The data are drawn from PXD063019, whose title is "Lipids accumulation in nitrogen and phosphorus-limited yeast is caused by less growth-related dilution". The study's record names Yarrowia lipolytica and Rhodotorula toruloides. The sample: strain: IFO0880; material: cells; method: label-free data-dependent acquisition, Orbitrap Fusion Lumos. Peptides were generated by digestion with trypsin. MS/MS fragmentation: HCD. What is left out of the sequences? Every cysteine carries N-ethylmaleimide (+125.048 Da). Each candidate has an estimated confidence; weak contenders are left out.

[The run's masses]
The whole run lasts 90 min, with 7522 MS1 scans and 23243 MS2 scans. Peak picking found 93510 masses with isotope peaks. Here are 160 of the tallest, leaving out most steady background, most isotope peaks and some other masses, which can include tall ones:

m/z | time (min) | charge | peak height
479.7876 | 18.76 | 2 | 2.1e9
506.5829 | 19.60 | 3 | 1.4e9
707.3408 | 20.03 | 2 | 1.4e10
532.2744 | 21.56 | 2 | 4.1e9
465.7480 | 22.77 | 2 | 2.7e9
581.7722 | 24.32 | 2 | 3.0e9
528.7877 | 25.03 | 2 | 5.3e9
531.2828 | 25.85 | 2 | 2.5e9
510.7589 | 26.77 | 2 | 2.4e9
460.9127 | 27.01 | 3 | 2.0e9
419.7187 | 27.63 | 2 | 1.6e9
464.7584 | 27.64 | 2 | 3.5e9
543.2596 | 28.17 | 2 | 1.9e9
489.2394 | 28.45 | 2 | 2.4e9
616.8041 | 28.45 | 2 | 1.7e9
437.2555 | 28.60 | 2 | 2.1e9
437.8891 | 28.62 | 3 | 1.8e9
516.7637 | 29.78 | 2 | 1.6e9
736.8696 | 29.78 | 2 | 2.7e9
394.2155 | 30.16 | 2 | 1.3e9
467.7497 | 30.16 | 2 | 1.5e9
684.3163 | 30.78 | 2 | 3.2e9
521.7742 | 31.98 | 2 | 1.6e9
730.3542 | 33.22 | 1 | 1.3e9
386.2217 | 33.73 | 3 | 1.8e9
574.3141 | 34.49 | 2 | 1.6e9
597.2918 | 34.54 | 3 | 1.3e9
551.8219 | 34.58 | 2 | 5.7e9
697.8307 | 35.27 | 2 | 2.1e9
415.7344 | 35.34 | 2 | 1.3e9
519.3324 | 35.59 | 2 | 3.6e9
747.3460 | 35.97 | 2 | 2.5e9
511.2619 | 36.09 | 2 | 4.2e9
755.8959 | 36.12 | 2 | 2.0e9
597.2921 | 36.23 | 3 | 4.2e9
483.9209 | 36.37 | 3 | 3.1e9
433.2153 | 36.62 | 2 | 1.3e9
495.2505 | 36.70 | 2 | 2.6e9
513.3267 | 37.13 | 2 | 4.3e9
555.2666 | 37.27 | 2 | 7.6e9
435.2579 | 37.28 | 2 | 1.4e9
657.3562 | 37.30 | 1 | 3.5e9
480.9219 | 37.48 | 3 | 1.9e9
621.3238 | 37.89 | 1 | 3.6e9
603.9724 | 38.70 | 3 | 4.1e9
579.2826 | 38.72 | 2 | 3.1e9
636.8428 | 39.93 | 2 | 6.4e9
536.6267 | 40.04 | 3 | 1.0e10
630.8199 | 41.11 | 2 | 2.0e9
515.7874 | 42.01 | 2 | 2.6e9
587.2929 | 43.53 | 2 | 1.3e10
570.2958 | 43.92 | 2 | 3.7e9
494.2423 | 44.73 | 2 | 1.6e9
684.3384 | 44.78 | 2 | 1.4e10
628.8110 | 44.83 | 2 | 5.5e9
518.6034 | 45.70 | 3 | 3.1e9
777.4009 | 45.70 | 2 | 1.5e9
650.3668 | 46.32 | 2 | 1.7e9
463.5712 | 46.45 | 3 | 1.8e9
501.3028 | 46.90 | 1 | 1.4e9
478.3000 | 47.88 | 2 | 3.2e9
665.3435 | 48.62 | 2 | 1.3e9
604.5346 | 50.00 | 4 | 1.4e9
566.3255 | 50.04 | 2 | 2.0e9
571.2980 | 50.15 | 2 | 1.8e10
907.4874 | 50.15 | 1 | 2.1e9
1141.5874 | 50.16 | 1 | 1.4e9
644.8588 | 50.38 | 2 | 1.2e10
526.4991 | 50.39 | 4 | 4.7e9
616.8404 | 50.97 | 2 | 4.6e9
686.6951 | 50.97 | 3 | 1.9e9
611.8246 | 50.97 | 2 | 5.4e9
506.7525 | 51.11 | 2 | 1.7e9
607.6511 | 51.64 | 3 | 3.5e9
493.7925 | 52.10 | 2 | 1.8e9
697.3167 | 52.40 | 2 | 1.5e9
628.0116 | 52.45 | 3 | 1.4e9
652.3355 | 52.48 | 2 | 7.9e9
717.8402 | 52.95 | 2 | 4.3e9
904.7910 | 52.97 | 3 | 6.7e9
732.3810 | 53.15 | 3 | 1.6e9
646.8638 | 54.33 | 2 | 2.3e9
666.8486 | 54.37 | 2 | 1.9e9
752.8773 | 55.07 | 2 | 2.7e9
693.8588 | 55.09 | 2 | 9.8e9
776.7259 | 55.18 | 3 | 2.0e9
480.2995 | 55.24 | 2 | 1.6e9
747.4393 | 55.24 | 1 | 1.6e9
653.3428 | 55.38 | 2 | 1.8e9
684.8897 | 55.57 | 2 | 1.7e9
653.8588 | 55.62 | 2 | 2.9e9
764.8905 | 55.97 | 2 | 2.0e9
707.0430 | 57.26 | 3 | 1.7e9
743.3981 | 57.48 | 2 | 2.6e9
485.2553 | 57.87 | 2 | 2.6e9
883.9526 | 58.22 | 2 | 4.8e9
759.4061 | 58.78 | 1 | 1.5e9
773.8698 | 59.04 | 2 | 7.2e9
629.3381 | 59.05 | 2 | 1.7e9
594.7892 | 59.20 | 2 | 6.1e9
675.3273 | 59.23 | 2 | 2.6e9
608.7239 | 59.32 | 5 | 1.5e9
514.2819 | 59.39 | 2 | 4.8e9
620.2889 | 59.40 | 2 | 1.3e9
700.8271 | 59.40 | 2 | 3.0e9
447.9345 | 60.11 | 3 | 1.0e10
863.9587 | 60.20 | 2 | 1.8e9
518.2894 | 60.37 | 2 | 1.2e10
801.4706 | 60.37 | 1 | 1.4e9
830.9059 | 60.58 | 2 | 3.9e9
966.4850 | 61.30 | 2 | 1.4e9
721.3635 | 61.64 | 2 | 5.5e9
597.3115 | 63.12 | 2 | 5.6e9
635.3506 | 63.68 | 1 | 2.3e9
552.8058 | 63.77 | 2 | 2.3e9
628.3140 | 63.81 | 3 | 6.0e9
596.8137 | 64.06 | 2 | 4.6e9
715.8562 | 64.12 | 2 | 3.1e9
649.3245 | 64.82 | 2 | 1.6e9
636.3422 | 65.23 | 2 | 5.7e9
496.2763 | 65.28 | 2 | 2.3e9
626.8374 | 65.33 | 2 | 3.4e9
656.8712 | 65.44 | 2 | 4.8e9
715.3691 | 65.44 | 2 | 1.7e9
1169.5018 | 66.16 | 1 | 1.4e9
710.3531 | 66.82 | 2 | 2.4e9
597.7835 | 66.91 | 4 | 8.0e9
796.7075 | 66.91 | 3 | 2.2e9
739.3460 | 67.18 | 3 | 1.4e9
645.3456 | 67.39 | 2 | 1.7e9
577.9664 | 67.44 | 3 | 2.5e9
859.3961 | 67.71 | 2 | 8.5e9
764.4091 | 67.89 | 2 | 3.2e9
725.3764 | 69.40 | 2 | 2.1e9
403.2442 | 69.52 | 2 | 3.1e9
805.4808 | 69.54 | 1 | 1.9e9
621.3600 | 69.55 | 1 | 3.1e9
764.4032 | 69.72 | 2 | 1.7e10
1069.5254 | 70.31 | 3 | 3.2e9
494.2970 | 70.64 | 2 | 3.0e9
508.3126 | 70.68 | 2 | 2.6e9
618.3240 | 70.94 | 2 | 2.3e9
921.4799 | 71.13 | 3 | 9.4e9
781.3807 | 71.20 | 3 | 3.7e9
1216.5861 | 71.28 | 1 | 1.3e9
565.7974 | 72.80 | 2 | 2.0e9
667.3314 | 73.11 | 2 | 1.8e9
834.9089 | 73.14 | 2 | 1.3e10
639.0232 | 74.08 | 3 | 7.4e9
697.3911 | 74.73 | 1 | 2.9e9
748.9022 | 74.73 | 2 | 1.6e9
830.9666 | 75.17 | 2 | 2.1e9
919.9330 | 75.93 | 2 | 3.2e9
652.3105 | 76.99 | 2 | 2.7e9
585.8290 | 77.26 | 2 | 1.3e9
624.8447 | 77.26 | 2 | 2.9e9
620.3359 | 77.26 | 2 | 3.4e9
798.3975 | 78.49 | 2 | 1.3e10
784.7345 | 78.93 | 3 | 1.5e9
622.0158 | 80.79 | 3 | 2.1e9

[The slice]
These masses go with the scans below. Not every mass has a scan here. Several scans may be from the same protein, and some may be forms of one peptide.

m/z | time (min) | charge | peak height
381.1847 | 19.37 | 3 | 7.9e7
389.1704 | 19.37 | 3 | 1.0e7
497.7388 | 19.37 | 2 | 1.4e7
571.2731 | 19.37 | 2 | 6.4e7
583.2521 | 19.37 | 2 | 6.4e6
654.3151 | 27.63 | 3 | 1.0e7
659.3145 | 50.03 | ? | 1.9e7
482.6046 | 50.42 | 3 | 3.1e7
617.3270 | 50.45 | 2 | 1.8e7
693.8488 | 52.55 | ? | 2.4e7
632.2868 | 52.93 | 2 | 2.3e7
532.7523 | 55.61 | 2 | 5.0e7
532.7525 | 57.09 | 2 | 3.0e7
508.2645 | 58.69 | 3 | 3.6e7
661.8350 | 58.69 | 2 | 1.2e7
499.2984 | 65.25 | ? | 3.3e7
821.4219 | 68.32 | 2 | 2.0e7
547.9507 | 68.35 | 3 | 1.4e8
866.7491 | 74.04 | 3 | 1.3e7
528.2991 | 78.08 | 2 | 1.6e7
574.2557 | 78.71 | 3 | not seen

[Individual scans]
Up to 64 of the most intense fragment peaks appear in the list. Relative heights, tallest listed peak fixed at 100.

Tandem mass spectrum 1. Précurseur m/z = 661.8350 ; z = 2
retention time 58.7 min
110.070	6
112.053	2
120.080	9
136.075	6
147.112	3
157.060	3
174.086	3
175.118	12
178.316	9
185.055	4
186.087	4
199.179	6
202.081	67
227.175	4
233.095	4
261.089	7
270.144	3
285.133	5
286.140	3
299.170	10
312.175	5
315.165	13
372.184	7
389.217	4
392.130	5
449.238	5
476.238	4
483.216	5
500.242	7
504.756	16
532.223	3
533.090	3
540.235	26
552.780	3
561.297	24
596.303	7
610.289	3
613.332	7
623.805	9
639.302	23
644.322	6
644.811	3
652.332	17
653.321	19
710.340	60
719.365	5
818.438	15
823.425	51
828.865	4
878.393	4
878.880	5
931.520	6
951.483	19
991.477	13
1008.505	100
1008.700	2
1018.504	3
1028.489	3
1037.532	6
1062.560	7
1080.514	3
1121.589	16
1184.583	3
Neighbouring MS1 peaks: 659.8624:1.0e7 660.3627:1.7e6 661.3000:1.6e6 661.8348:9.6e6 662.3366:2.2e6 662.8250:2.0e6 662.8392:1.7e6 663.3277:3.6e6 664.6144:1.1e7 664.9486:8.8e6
Interpreted peaks:
y1 +R	175.118
y2 +H	312.175
y3 +C	540.235
y4 +V	639.302
y5 +A	710.340
y6 +L	823.425
y7 +Q	951.483
y8 +G	1008.505
y8^2+	504.756
y9 +I	1121.589
y9^2+	561.297
b2 +SN	202.081
b3 +I	315.165
b4 +G	372.184
b5 +Q	500.242
b6 +L	613.332
y8-NH3	991.477
y9-NH3^2+	552.780
b2-NH3	185.055
b5-NH3	483.216
b6-NH3	596.303
a2	174.086
precursor-NH3^2+	653.321
int. GQ	186.087
int. IGQ	299.170
imm H	110.070
Leading candidate: SNIGQLAVCHR - 99%
Source protein: 60S ribosomal export protein NMD3 (FGENESH: predicted gene_2.119, A0A0K3C5W7)

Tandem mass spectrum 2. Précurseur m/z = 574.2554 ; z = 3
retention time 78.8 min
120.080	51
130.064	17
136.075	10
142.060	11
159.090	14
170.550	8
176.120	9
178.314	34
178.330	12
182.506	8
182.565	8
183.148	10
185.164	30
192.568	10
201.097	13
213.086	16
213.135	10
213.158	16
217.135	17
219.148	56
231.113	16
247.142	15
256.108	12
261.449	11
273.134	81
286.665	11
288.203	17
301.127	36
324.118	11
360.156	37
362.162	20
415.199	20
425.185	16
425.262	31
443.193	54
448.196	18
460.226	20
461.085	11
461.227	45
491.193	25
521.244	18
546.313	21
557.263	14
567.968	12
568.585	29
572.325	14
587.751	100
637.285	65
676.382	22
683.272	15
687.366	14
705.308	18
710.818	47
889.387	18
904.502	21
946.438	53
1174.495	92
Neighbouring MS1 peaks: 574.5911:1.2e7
Interpreted peaks:
y2 +LR	288.203
y3 +H	425.262
y3^2+	213.135
y4 +F	572.325
y4^2+	286.665
y8	946.438
y9 +C	1174.495
y9^2+	587.751
y10^2+ +V	637.285
y11^2+ +F	710.818
b2 +NW	301.127
b3 +F	448.196
a2	273.134
precursor-NH3^3+	568.585
int. FV-CO	219.148
int. FV	247.142
imm F	120.080
imm W	159.090
Leading candidate: NWFVCGSDDFHLR - 99%
Source protein: Coatomer subunit beta' (FGENESH: predicted gene_1.424, A0A0K3C6U5)

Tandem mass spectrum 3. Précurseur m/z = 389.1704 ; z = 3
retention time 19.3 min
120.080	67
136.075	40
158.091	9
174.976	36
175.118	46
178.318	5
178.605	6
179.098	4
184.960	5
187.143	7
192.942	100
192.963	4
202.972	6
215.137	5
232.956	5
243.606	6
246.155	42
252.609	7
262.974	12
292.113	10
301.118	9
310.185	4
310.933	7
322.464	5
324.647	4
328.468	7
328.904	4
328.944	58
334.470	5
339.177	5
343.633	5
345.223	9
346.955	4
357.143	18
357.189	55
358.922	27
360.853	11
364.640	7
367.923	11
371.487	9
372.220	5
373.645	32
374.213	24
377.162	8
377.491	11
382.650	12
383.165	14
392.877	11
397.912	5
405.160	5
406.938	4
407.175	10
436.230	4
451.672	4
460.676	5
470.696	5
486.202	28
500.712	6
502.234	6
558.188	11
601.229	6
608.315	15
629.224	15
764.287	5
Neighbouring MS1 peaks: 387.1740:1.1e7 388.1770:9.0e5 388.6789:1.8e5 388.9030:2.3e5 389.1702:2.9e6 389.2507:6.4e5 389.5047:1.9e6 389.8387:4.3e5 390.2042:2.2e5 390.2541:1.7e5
Interpreted peaks:
y1 +R	175.118
y2 +A	246.155
y3 +Q	374.213
y5 +AY	608.315
b4	558.188
b5 +A	629.224
b7^2+ +YQ	460.676
y1-NH3	158.091
y3-NH3	357.189
y3-NH3^2+	179.098
y8-H2O^2+	500.712
b7-H2O^2+	451.672
a5	601.229
precursor-H2O^3+	383.165
imm F	120.080
imm Y	136.075
Leading candidate: FDRDAYQAR with an aluminium ion in place of three protons (+23.958 Da) (unlocalised) - 90%
Source protein: Coatomer subunit beta' (FGENESH: predicted gene_1.424, A0A0K3C6U5)

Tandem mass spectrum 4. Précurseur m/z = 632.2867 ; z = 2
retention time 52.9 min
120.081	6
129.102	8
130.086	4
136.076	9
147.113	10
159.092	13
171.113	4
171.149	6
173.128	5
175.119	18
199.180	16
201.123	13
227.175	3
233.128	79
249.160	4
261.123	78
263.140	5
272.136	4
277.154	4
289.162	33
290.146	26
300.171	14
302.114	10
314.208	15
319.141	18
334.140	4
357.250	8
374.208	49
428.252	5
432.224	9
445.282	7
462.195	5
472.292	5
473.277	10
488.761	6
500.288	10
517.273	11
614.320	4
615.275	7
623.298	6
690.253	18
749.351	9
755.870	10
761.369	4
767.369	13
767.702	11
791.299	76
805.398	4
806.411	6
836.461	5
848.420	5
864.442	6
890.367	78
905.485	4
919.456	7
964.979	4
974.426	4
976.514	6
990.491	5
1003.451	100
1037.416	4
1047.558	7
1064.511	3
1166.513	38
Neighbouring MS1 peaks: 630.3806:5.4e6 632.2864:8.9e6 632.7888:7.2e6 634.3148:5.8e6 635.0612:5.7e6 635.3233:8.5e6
Interpreted peaks:
y1 +R	175.119
y2 +D	290.146
y4 +GD	462.195
y5 +C	690.253
y6 +T	791.299
y7 +V	890.367
y8 +L	1003.451
y9 +Y	1166.513
b2 +PY	261.123
b3 +L	374.208
b4 +V	473.277
b8	974.426
y2-H2O	272.136
a2	233.128
a4	445.282
int. VT-CO	173.128
int. VT	201.123
int. YL-CO	249.160
int. YL	277.154
int. LVT	314.208
imm Y	136.076
Leading candidate: PYLVTCGDDR - 99%
Source protein: Coatomer subunit beta' (FGENESH: predicted gene_1.424, A0A0K3C6U5)

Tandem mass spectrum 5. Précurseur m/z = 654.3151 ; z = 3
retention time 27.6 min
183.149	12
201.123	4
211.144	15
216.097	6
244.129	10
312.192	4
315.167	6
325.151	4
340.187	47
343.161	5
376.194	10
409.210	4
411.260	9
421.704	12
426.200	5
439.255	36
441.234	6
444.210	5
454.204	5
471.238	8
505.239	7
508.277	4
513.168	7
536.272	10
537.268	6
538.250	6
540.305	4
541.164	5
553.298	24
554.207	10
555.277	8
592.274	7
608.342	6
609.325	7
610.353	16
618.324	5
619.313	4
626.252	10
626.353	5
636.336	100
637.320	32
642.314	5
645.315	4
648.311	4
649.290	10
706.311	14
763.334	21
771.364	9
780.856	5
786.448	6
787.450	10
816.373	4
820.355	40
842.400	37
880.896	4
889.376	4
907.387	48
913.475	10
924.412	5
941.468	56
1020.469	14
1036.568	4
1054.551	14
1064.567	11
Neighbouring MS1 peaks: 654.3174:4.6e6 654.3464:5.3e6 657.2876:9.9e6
Interpreted peaks:
y4	376.194
y5 +E	505.239
y6 +S	592.274
y7 +G	649.290
y7^2+	325.151
y8 +G	706.311
y9 +G	763.334
y10 +G	820.355
y11 +S	907.387
y12 +L	1020.469
b6	771.364
b7 +A	842.400
b7^2+	421.704
b8 +V	941.468
b8^2+	471.238
b9 +L	1054.551
y11-H2O	889.376
b12-H2O^2+	619.313
a8	913.475
precursor-H2O^3+	648.311
int. LS	201.123
int. LSGG	315.167
Leading candidate: VRQEEEAVLSGGGGSEGSGR - 99%
Source protein: DUF1754-domain-containing protein (FGENESH: predicted gene_5.279, A0A0K3CDA1)

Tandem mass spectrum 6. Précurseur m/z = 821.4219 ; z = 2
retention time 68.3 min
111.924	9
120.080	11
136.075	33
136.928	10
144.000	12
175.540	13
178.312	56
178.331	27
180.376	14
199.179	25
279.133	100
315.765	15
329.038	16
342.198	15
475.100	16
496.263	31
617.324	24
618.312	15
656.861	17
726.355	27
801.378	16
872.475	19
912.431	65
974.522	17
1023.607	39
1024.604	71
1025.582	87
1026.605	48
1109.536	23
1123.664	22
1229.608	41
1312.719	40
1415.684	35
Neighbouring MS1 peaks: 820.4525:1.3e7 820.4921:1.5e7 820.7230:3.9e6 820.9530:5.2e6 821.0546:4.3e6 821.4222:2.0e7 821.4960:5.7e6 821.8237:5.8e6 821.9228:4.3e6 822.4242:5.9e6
Interpreted peaks:
y4	496.263
y6 +TE	726.355
y7 +W	912.431
y10 +GFI	1229.608
y12 +DA	1415.684
b3 +LID	342.198
b6 +AGF	617.324
a2	199.179
imm F	120.080
Leading candidate: LIDAGFIWTEPHSR - 99%
Source protein: 60S ribosomal export protein NMD3 (FGENESH: predicted gene_2.119, A0A0K3C5W7)

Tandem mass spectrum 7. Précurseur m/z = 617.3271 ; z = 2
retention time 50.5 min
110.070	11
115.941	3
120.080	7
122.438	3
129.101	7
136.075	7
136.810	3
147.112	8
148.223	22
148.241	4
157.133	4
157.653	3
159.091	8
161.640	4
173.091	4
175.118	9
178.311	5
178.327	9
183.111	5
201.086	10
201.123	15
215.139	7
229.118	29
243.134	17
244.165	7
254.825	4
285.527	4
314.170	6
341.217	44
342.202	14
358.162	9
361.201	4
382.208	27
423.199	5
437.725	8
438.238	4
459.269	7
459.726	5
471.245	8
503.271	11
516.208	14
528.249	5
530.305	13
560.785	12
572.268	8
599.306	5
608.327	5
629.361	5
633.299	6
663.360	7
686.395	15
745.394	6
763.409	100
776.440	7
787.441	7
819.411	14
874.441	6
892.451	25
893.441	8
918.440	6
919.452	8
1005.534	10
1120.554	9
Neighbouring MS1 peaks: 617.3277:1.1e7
Interpreted peaks:
y1 +K	147.112
y2 +P	244.165
y3 +P	341.217
y7	763.409
y7^2+	382.208
y8 +E	892.451
y9 +I	1005.534
y9^2+	503.271
y10 +D	1120.554
y10^2+	560.785
b2 +LD	229.118
b3 +I	342.202
b4 +E	471.245
b8	893.441
y1-H2O	129.101
y7-H2O	745.394
y8-H2O	874.441
y8-H2O^2+	437.725
a2	201.123
precursor-H2O^2+	608.327
int. IE-CO	215.139
int. IE	243.134
int. DIE	358.162
int. PTSH	423.199
imm H	110.070
Leading candidate: LDIEPTSHPPK - 99%
Source protein: 60S ribosomal export protein NMD3 (FGENESH: predicted gene_2.119, A0A0K3C5W7)

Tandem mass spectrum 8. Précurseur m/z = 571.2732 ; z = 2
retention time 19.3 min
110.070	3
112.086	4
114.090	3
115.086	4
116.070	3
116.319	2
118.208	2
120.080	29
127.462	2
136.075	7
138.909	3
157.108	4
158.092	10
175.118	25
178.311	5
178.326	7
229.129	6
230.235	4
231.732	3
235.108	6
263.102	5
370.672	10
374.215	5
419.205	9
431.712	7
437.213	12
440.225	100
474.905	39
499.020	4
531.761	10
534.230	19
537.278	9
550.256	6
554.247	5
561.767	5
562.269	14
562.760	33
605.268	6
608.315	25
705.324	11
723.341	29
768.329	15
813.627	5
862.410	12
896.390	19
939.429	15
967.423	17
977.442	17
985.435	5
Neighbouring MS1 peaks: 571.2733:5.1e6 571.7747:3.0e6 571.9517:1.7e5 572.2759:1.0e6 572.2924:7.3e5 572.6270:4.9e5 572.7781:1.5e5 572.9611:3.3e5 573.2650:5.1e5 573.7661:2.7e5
Compared with scan 3, this peptide measures about 23.96 Da lighter. The peaks in common include that scan's y1, y3 and y5. Shifted by that mass: that scan's b4 to 534.230, b5 to 605.268.
Interpreted peaks:
y1 +R	175.118
y3 +QA	374.215
y4 +Y	537.278
y5 +A	608.315
y6 +D	723.341
y7^2+ +R	440.225
b2 +FD	263.102
b3 +R	419.205
b4 +D	534.230
b5 +A	605.268
b6 +Y	768.329
b7 +Q	896.390
b8 +A	967.423
y1-H2O	157.108
y1-NH3	158.092
y2-NH3	229.129
y6-H2O	705.324
y7-NH3	862.410
y7-NH3^2+	431.712
y8-NH3	977.442
a2	235.108
a8	939.429
precursor-H2O^2+	562.269
precursor-NH3^2+	562.760
imm R-NH3	112.086
imm F	120.080
imm Y	136.075
Leading candidate: FDRDAYQAR - 99%
Source protein: Coatomer subunit beta' (FGENESH: predicted gene_1.424, A0A0K3C6U5)

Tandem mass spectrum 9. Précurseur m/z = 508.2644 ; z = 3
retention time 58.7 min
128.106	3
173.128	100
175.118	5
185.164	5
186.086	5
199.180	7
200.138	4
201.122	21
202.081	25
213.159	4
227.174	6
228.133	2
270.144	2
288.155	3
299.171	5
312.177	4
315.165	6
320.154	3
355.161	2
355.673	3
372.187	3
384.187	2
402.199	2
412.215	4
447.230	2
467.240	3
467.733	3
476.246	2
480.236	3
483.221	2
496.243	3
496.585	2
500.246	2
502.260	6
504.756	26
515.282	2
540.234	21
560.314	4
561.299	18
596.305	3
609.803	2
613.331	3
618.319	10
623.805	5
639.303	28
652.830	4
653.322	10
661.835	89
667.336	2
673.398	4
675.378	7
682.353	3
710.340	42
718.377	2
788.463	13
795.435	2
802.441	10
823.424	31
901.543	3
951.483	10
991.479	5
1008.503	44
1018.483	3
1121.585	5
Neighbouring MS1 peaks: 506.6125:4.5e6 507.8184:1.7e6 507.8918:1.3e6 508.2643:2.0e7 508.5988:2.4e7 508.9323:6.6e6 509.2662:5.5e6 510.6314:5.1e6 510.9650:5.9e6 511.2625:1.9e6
Against scan 1, the neutral mass is about 200.12 Da heavier. The two peak together, so the shorter may have broken off the longer in the ion source. Shared peaks include scan 1's y4, y5, y6, y7, y8, y8^2+, y9 and y9^2+. Moved by the same mass: scan 1's b2 to 402.199 (b4 here), b3 to 515.282 (b5 here).
Interpreted peaks:
y1 +R	175.118
y2 +H	312.177
y3 +C	540.234
y4 +V	639.303
y4^2+	320.154
y5 +A	710.340
y5^2+	355.673
y6 +L	823.424
y6^2+	412.215
y7 +Q	951.483
y7^2+	476.246
y8 +G	1008.503
y8^2+	504.756
y9 +I	1121.585
y9^2+	561.299
y10^2+ +N	618.319
y11^2+ +S	661.835
y12^2+ +L	718.377
b2 +SL	201.122
b3 +S	288.155
b4 +N	402.199
b5 +I	515.282
y7-NH3^2+	467.733
y8-NH3	991.479
y8-NH3^2+	496.243
y10-NH3^2+	609.803
y11-H2O^2+	652.830
y11-NH3^2+	653.322
b3-H2O	270.144
b4-H2O	384.187
b7-H2O	682.353
b8-H2O	795.435
a2	173.128
precursor-H2O^3+	502.260
int. GQ	186.086
int. NI-CO	200.138
int. SN	202.081
int. NI	228.133
int. IGQ	299.171
int. LSN	315.165
int. SNIG	372.187
Leading candidate: SLSNIGQLAVCHR - 99%
Source protein: 60S ribosomal export protein NMD3 (FGENESH: predicted gene_2.119, A0A0K3C5W7)

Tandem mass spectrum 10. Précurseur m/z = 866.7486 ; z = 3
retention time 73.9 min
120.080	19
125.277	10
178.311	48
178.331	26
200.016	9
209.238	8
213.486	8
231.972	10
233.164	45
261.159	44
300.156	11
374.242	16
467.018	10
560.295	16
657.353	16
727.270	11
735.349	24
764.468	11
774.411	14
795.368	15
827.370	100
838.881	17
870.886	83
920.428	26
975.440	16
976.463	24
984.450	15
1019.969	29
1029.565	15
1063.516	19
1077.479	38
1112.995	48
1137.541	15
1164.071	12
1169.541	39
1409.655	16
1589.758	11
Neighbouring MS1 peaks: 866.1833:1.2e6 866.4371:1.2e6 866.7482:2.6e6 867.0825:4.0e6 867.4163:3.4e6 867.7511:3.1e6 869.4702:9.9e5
Interpreted peaks:
y4	560.295
y9	1063.516
y13	1409.655
y15^2+ +PM(+15.99)	827.370
y16^2+ +S	870.886
y17^2+ +V	920.428
y18^2+ +Q	984.450
y19^2+ +A	1019.969
y20^2+ +D	1077.479
y21^2+ +A	1112.995
y22^2+ +L	1169.541
b2 +FL	261.159
b3 +L	374.242
y15-CH4SO^2+	795.368
y18-H2O^2+	975.440
y22-CH4SO^2+	1137.541
a2	233.164
int. LAD	300.156
imm F	120.080
Leading candidate: FLLADAQVSPM(+15.99)GGTMSSDTIFHTR - 85%; FLLADAQVSPMGGTM(+15.99)SSDTIFHTR - 15%
The site of the modification is ambiguous.
Source protein: 60S ribosomal export protein NMD3 (FGENESH: predicted gene_2.119, A0A0K3C5W7)

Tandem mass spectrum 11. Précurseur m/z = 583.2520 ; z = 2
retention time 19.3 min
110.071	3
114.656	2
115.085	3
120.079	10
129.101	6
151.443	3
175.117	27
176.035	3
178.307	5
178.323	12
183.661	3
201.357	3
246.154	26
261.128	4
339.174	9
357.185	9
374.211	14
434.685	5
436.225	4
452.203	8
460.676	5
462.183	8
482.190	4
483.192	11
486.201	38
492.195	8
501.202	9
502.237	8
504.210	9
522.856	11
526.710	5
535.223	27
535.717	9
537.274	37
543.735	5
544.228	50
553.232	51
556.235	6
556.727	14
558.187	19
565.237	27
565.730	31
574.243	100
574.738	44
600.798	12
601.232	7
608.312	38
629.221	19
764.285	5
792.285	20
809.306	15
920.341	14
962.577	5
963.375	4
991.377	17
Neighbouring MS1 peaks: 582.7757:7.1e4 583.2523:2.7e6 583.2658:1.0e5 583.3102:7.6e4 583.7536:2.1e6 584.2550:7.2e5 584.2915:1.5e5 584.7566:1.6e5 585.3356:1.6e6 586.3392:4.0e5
The same neutral mass as scan 3, in a different charge state and at about the same time. Recurring here: scan 3's b4, b5, b7^2+, y1, y2, y3 and y5.
Interpreted peaks:
y1 +R	175.117
y2 +A	246.154
y3 +Q	374.211
y4 +Y	537.274
y5 +A	608.312
b4	558.187
b5 +A	629.221
b6 +Y	792.285
b7 +Q	920.341
b7^2+	460.676
b8 +A	991.377
y3-NH3	357.185
y8-NH3^2+	501.202
a6	764.285
precursor-H2O^2+	574.243
precursor-NH3^2+	574.738
imm F	120.079
Leading candidate: FDRDAYQAR and an aluminium ion in place of three protons (+23.958 Da), position not fixed by the fragments - 90%
Source protein: Coatomer subunit beta' (FGENESH: predicted gene_1.424, A0A0K3C6U5)

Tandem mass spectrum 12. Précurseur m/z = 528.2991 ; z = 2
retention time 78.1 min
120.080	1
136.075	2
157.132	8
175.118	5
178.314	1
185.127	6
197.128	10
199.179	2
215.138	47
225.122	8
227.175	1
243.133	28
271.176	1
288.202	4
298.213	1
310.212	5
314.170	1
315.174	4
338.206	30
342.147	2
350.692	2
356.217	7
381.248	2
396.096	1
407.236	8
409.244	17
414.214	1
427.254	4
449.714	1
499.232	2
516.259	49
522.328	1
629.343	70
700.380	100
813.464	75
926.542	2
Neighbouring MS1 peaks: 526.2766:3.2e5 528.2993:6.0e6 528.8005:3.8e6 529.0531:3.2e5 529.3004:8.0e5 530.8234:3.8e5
Interpreted peaks:
y1 +R	175.118
y2 +L	288.202
y3 +C	516.259
y4 +I	629.343
y4^2+	315.174
y5 +A	700.380
y5^2+	350.692
y6 +L	813.464
y6^2+	407.236
y7 +L	926.542
b2 +EL	243.133
b3 +L	356.217
b4 +A	427.254
y2-NH3	271.176
y3-NH3	499.232
b2-H2O	225.122
b3-H2O	338.206
b4-H2O	409.244
b5-H2O	522.328
a2	215.138
int. LA-CO	157.132
int. LA	185.127
int. LL-CO	199.179
int. LL	227.175
int. LLA	298.213
int. IC	342.147
Leading candidate: ELLAICLR - 99%
Source protein: 60S ribosomal export protein NMD3 (FGENESH: predicted gene_2.119, A0A0K3C5W7)

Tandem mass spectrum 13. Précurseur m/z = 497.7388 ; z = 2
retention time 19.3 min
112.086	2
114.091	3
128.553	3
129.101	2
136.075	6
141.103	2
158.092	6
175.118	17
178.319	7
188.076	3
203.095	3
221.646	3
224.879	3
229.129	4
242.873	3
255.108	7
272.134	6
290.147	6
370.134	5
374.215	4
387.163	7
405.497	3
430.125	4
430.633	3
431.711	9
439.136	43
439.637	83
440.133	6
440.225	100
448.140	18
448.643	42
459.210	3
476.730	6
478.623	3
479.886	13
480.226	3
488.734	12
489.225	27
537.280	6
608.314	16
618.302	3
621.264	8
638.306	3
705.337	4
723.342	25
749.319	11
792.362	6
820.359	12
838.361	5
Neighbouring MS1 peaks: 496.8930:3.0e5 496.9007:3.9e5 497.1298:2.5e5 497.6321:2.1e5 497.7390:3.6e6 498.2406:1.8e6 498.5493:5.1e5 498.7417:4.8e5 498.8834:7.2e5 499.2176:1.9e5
Relative to scan 8, the neutral mass is about 147.07 Da lighter. The two peak together, so the shorter may have broken off the longer in the ion source. Shared peaks include that scan's y1, y3, y4, y5, y6 and y7^2+. Moved by the same mass: scan 8's b3 to 272.134 (b2 here), b4 to 387.163 (b3 here), b6 to 621.264 (b5 here), b7 to 749.319 (b6 here), b8 to 820.359 (b7 here).
Interpreted peaks:
y1 +R	175.118
y3 +QA	374.215
y4 +Y	537.280
y5 +A	608.314
y6 +D	723.342
y7^2+ +R	440.225
b2 +DR	272.134
b3 +D	387.163
b5 +AY	621.264
b6 +Q	749.319
b7 +A	820.359
y1-NH3	158.092
y2-NH3	229.129
y6-H2O	705.337
y7-NH3^2+	431.711
b2-NH3	255.108
b3-NH3	370.134
a7	792.362
precursor-H2O^2+	488.734
precursor-NH3^2+	489.225
imm R-NH3	112.086
imm Y	136.075
Leading candidate: DRDAYQAR - 99%
Source protein: Coatomer subunit beta' (FGENESH: predicted gene_1.424, A0A0K3C6U5)

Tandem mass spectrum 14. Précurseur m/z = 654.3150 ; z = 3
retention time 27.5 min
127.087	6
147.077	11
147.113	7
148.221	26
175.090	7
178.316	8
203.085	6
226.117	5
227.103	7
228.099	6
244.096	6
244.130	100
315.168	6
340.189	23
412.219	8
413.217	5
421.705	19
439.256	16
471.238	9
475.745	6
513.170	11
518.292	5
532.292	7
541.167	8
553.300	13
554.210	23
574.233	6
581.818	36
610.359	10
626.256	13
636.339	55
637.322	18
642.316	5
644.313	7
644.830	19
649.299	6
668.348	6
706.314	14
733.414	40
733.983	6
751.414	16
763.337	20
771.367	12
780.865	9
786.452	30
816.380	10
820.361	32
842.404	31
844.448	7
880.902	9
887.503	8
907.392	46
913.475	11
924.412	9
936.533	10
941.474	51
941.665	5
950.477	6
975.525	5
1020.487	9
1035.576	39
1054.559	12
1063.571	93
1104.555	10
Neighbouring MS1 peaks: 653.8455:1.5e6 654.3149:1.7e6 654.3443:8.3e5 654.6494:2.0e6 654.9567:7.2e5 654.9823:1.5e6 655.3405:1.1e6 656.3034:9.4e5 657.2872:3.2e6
Same precursor as scan 5 and at about the same time. The peaks in common include that scan's b8^2+, b9, y7, y8, y9, y10, y11 and y12.
Interpreted peaks:
y7	649.299
y8 +G	706.314
y9 +G	763.337
y10 +G	820.361
y11 +S	907.392
y12 +L	1020.487
b5	642.316
b6 +E	771.367
b7 +A	842.404
b7^2+	421.705
b8 +V	941.474
b8^2+	471.238
b9 +L	1054.559
a8	913.475
int. LSGG	315.168
Leading candidate: VRQEEEAVLSGGGGSEGSGR - 90%
Source protein: DUF1754-domain-containing protein (FGENESH: predicted gene_5.279, A0A0K3CDA1)

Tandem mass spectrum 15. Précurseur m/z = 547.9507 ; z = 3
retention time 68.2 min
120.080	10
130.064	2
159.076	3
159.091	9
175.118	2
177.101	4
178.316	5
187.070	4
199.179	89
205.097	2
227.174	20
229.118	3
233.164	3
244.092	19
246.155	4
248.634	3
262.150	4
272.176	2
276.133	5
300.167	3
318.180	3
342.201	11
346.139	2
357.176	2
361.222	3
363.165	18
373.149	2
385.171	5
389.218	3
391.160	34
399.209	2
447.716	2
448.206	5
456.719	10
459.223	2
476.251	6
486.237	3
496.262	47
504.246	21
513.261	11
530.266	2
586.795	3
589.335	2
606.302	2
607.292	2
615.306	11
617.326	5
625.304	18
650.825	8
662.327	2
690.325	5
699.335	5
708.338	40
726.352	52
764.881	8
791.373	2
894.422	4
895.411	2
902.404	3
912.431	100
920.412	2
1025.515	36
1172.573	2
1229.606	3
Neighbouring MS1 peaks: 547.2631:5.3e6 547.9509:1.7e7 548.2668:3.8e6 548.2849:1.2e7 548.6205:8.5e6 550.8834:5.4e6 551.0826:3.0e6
Same neutral mass as scan 6, in a different charge state and at about the same time. Recurring here: scan 6's b3, b6, y4, y6, y7 and y10.
Interpreted peaks:
y1 +R	175.118
y2 +S	262.150
y3 +H	399.209
y4 +P	496.262
y4^2+	248.634
y5 +E	625.304
y6 +T	726.352
y7 +W	912.431
y7^2+	456.719
y8 +I	1025.515
y8^2+	513.261
y9 +F	1172.573
y9^2+	586.795
y10 +G	1229.606
y10^2+	615.306
y11^2+ +A	650.825
y12^2+ +D	708.338
y13^2+ +I	764.881
b2 +LI	227.174
b3 +D	342.201
b6 +AGF	617.326
y5-H2O	607.292
y7-H2O	894.422
y7-NH3	895.411
y7-H2O^2+	447.716
y7-NH3^2+	448.206
y10-H2O^2+	606.302
y12-H2O^2+	699.335
a2	199.179
a6	589.335
int. DA-CO	159.076
int. GF-CO	177.101
int. DA	187.070
int. GF	205.097
int. ID	229.118
int. DAG	244.092
int. AGF	276.133
int. GFI	318.180
int. IDAG	357.176
int. AGFI	389.218
int. DAGF	391.160
imm F	120.080
imm W	159.091
Leading candidate: LIDAGFIWTEPHSR - 99%
Source protein: 60S ribosomal export protein NMD3 (FGENESH: predicted gene_2.119, A0A0K3C5W7)

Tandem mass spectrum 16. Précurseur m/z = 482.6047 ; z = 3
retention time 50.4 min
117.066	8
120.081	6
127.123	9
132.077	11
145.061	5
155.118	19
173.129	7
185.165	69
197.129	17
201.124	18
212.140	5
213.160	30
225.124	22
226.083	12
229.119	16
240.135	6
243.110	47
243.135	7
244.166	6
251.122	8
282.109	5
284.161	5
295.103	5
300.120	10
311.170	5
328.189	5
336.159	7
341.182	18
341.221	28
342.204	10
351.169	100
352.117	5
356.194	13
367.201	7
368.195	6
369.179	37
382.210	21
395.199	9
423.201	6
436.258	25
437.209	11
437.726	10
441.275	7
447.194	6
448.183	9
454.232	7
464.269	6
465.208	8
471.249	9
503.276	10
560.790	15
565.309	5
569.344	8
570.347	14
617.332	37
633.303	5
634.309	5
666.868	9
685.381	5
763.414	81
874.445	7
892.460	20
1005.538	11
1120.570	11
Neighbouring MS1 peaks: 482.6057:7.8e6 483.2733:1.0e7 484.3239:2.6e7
Against scan 7, this peptide measures about 212.15 Da heavier. The two peak together, so the shorter may have broken off the longer in the ion source. Recurring here: that scan's y3, y7, y7^2+, y8, y9, y9^2+, y10 and y10^2+. Moved by the same mass: that scan's b2 to 441.275 (b4 here).
Interpreted peaks:
y2 +PK	244.166
y3 +P	341.221
y5 +SH	565.309
y7 +PT	763.414
y7^2+	382.210
y8 +E	892.460
y9 +I	1005.538
y9^2+	503.276
y10 +D	1120.570
y10^2+	560.790
y11^2+ +L	617.332
y12^2+ +V	666.868
b2 +IV	213.160
b4 +LD	441.275
y8-H2O	874.445
y8-H2O^2+	437.726
a2	185.165
int. VLD	328.189
int. LDI	342.204
int. PTSH	423.201
int. LDIE	471.249
Leading candidate: IVLDIEPTSHPPK - 99%
Source protein: 60S ribosomal export protein NMD3 (FGENESH: predicted gene_2.119, A0A0K3C5W7)

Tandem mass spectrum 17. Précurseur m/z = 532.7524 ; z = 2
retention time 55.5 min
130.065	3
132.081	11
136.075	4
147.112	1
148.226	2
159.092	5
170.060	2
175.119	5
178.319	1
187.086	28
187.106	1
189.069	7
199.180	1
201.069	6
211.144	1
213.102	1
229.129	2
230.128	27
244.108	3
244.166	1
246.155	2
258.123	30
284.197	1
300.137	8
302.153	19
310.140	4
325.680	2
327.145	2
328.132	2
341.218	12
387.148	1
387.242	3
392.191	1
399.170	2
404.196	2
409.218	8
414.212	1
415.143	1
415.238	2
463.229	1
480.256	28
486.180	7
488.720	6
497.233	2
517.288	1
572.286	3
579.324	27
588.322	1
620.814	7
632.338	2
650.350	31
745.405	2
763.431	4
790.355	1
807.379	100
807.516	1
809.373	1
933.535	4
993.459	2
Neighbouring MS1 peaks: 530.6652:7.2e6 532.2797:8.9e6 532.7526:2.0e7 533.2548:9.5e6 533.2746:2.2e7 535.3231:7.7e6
Interpreted peaks:
y1 +R	175.119
y2 +A	246.155
y3 +Y	409.218
y4 +A	480.256
y5 +V	579.324
y6 +C	807.379
y6^2+	404.196
y7 +W	993.459
y7^2+	497.233
b2 +AW	258.123
b3 +C	486.180
y2-NH3	229.129
y3-NH3	392.191
y4-NH3	463.229
y6-NH3	790.355
y7-NH3^2+	488.720
a2	230.128
int. CV-CO	300.137
int. CV	328.132
int. WC-CO	387.148
int. CVA	399.170
int. WC	415.143
imm Y	136.075
imm W	159.092
Leading candidate: AWCVAYAR - 99%
Source protein: Coatomer subunit beta' (FGENESH: predicted gene_1.424, A0A0K3C6U5)

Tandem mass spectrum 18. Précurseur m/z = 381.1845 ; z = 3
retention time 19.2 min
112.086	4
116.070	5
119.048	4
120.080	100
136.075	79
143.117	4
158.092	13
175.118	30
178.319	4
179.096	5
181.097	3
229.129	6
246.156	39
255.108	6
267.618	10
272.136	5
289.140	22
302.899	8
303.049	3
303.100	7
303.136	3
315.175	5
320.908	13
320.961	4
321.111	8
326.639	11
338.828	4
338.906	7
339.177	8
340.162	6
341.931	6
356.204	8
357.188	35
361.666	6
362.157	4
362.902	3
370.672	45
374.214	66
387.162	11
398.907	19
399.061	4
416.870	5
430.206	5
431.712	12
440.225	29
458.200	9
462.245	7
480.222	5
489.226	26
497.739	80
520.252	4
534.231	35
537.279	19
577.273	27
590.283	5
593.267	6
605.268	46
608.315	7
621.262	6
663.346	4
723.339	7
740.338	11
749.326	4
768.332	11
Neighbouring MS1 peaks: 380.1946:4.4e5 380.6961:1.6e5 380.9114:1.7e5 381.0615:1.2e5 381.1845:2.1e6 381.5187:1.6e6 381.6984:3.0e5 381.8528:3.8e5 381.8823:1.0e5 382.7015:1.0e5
Same neutral mass as scan 8, at another charge and at about the same time. The peaks in common include scan 8's b5, b6, y1, y3, y4, y5, y6 and y7^2+.
Interpreted peaks:
y1 +R	175.118
y2 +A	246.156
y3 +Q	374.214
y4 +Y	537.279
y5 +A	608.315
y6 +D	723.339
y7^2+ +R	440.225
y8^2+ +D	497.739
b4	534.231
b4^2+	267.618
b5 +A	605.268
b5^2+	303.136
b6 +Y	768.332
y1-NH3	158.092
y2-NH3	229.129
y3-H2O	356.204
y3-NH3	357.188
y3-NH3^2+	179.096
y4-NH3	520.252
y7-NH3^2+	431.712
y8-NH3^2+	489.226
a5	577.273
a6	740.338
int. DR	272.136
int. DRD	387.162
int. DRDA	458.200
imm R-NH3	112.086
imm F	120.080
imm Y	136.075
Leading candidate: FDRDAYQAR - 99%
Source protein: Coatomer subunit beta' (FGENESH: predicted gene_1.424, A0A0K3C6U5)

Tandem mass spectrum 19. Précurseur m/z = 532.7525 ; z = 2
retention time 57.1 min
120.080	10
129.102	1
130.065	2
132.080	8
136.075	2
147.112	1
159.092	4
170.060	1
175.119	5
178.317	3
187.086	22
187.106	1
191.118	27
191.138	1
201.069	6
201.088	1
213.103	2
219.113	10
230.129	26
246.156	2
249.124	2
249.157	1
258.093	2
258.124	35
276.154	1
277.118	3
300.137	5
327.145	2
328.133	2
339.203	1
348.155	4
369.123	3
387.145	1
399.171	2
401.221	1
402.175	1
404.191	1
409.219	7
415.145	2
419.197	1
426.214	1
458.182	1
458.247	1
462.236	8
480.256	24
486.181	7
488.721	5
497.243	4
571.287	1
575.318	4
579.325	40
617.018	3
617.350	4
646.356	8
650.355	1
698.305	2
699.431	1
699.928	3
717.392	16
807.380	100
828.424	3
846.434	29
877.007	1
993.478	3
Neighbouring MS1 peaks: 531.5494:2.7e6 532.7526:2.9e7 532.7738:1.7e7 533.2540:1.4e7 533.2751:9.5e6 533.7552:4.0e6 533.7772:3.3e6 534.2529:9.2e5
The same precursor as scan 17, but 2 min later. Recurring here: that scan's b3, y1, y2, y3, y4, y5, y6 and y6^2+.
Interpreted peaks:
y1 +R	175.119
y2 +A	246.156
y3 +Y	409.219
y4 +A	480.256
y5 +V	579.325
y6 +C	807.380
y6^2+	404.191
b2 +AW	258.124
b3 +C	486.181
y7-NH3^2+	488.721
a2	230.129
a3	458.182
int. CV-CO	300.137
int. CV	328.133
int. WC-CO	387.145
int. CVA	399.171
int. WC	415.145
imm Y	136.075
imm W	159.092
Leading candidate: AWCVAYAR - 99%
Source protein: Coatomer subunit beta' (FGENESH: predicted gene_1.424, A0A0K3C6U5)
Probably mixed in: AFEAAIWEK/2 at m/z 532.77, with y1 147.112, b2 219.113, y2 276.154, b3 348.155, y3 462.236, y4 575.318, y5 646.356, y6 717.392, y7 846.434

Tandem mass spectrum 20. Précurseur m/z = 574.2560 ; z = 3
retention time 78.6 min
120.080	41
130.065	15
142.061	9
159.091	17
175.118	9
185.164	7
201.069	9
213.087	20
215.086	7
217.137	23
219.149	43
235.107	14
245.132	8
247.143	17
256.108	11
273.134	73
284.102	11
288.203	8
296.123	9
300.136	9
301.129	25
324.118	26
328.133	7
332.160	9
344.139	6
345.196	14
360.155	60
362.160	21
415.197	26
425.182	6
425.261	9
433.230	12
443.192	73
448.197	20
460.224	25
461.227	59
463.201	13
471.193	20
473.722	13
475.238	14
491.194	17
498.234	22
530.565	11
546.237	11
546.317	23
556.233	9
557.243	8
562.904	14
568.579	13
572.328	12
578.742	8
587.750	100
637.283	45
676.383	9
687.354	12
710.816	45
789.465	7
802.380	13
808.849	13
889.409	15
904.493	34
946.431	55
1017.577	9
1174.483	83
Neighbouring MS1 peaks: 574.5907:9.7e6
Same precursor as scan 2 and at about the same time. Recurring here: scan 2's y2, y3, y4, y8, y9, y9^2+, y10^2+ and y11^2+.
Interpreted peaks:
y1 +R	175.118
y2 +L	288.203
y3 +H	425.261
y4 +F	572.328
y5 +D	687.354
y6 +D	802.380
y7 +S	889.409
y8 +G	946.431
y8^2+	473.722
y9 +C	1174.483
y9^2+	587.750
y10^2+ +V	637.283
y11^2+ +F	710.816
b2 +NW	301.129
b3 +F	448.197
y9-H2O^2+	578.742
b2-NH3	284.102
a2	273.134
precursor-NH3^3+	568.579
int. FV-CO	219.149
int. FV	247.143
int. VC-CO	300.136
int. VC	328.133
imm F	120.080
imm W	159.091
Leading candidate: NWFVCGSDDFHLR - 99%
Source protein: Coatomer subunit beta' (FGENESH: predicted gene_1.424, A0A0K3C6U5)

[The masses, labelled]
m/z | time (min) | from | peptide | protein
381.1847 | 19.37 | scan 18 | FDRDAYQAR | Coatomer subunit beta' (A0A0K3C6U5)
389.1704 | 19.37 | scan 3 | FDRDAYQAR with an aluminium ion in place of three protons (+23.958 Da); the site is not settled | Coatomer subunit beta' (A0A0K3C6U5)
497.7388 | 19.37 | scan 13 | DRDAYQAR | Coatomer subunit beta' (A0A0K3C6U5)
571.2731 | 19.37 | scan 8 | FDRDAYQAR | Coatomer subunit beta' (A0A0K3C6U5)
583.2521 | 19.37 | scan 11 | FDRDAYQAR + an aluminium ion in place of three protons (+23.958 Da) (site open) | Coatomer subunit beta' (A0A0K3C6U5)
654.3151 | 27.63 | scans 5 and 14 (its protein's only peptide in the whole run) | VRQEEEAVLSGGGGSEGSGR | DUF1754-domain-containing protein (A0A0K3CDA1) (rests on one peptide)
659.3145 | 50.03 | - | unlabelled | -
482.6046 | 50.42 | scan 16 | IVLDIEPTSHPPK | 60S ribosomal export protein NMD3 (A0A0K3C5W7)
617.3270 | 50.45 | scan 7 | LDIEPTSHPPK | 60S ribosomal export protein NMD3 (A0A0K3C5W7)
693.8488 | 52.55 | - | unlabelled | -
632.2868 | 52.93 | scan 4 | PYLVTCGDDR | Coatomer subunit beta' (A0A0K3C6U5)
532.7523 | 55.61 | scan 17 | AWCVAYAR | Coatomer subunit beta' (A0A0K3C6U5)
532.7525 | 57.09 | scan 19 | AWCVAYAR | Coatomer subunit beta' (A0A0K3C6U5)
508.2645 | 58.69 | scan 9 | SLSNIGQLAVCHR | 60S ribosomal export protein NMD3 (A0A0K3C5W7)
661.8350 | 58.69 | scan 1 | SNIGQLAVCHR | 60S ribosomal export protein NMD3 (A0A0K3C5W7)
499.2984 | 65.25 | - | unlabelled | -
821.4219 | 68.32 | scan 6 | LIDAGFIWTEPHSR | 60S ribosomal export protein NMD3 (A0A0K3C5W7)
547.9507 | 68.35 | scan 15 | LIDAGFIWTEPHSR | 60S ribosomal export protein NMD3 (A0A0K3C5W7)
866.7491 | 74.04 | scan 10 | FLLADAQVSPM(+15.99)GGTMSSDTIFHTR (site uncertain) | 60S ribosomal export protein NMD3 (A0A0K3C5W7)
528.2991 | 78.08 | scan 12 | ELLAICLR | 60S ribosomal export protein NMD3 (A0A0K3C5W7)
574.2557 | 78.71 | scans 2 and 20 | NWFVCGSDDFHLR | Coatomer subunit beta' (A0A0K3C6U5)

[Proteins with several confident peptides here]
- Scans 1, 6, 7, 9, 10, 12, 15 and 16: 7 peptides of 60S ribosomal export protein NMD3 (FGENESH: predicted gene_2.119, A0A0K3C5W7). These scans cover residues 79-86, 96-109, 265-277, 318-330 and 337-360 of its 535 residues.
- Scans 2, 3, 4, 8, 11, 13, 17, 18, 19 and 20: 5 peptides of Coatomer subunit beta' (FGENESH: predicted gene_1.424, A0A0K3C6U5). These scans cover residues 69-81, 199-208, 273-280 and 490-498 of its 900 residues.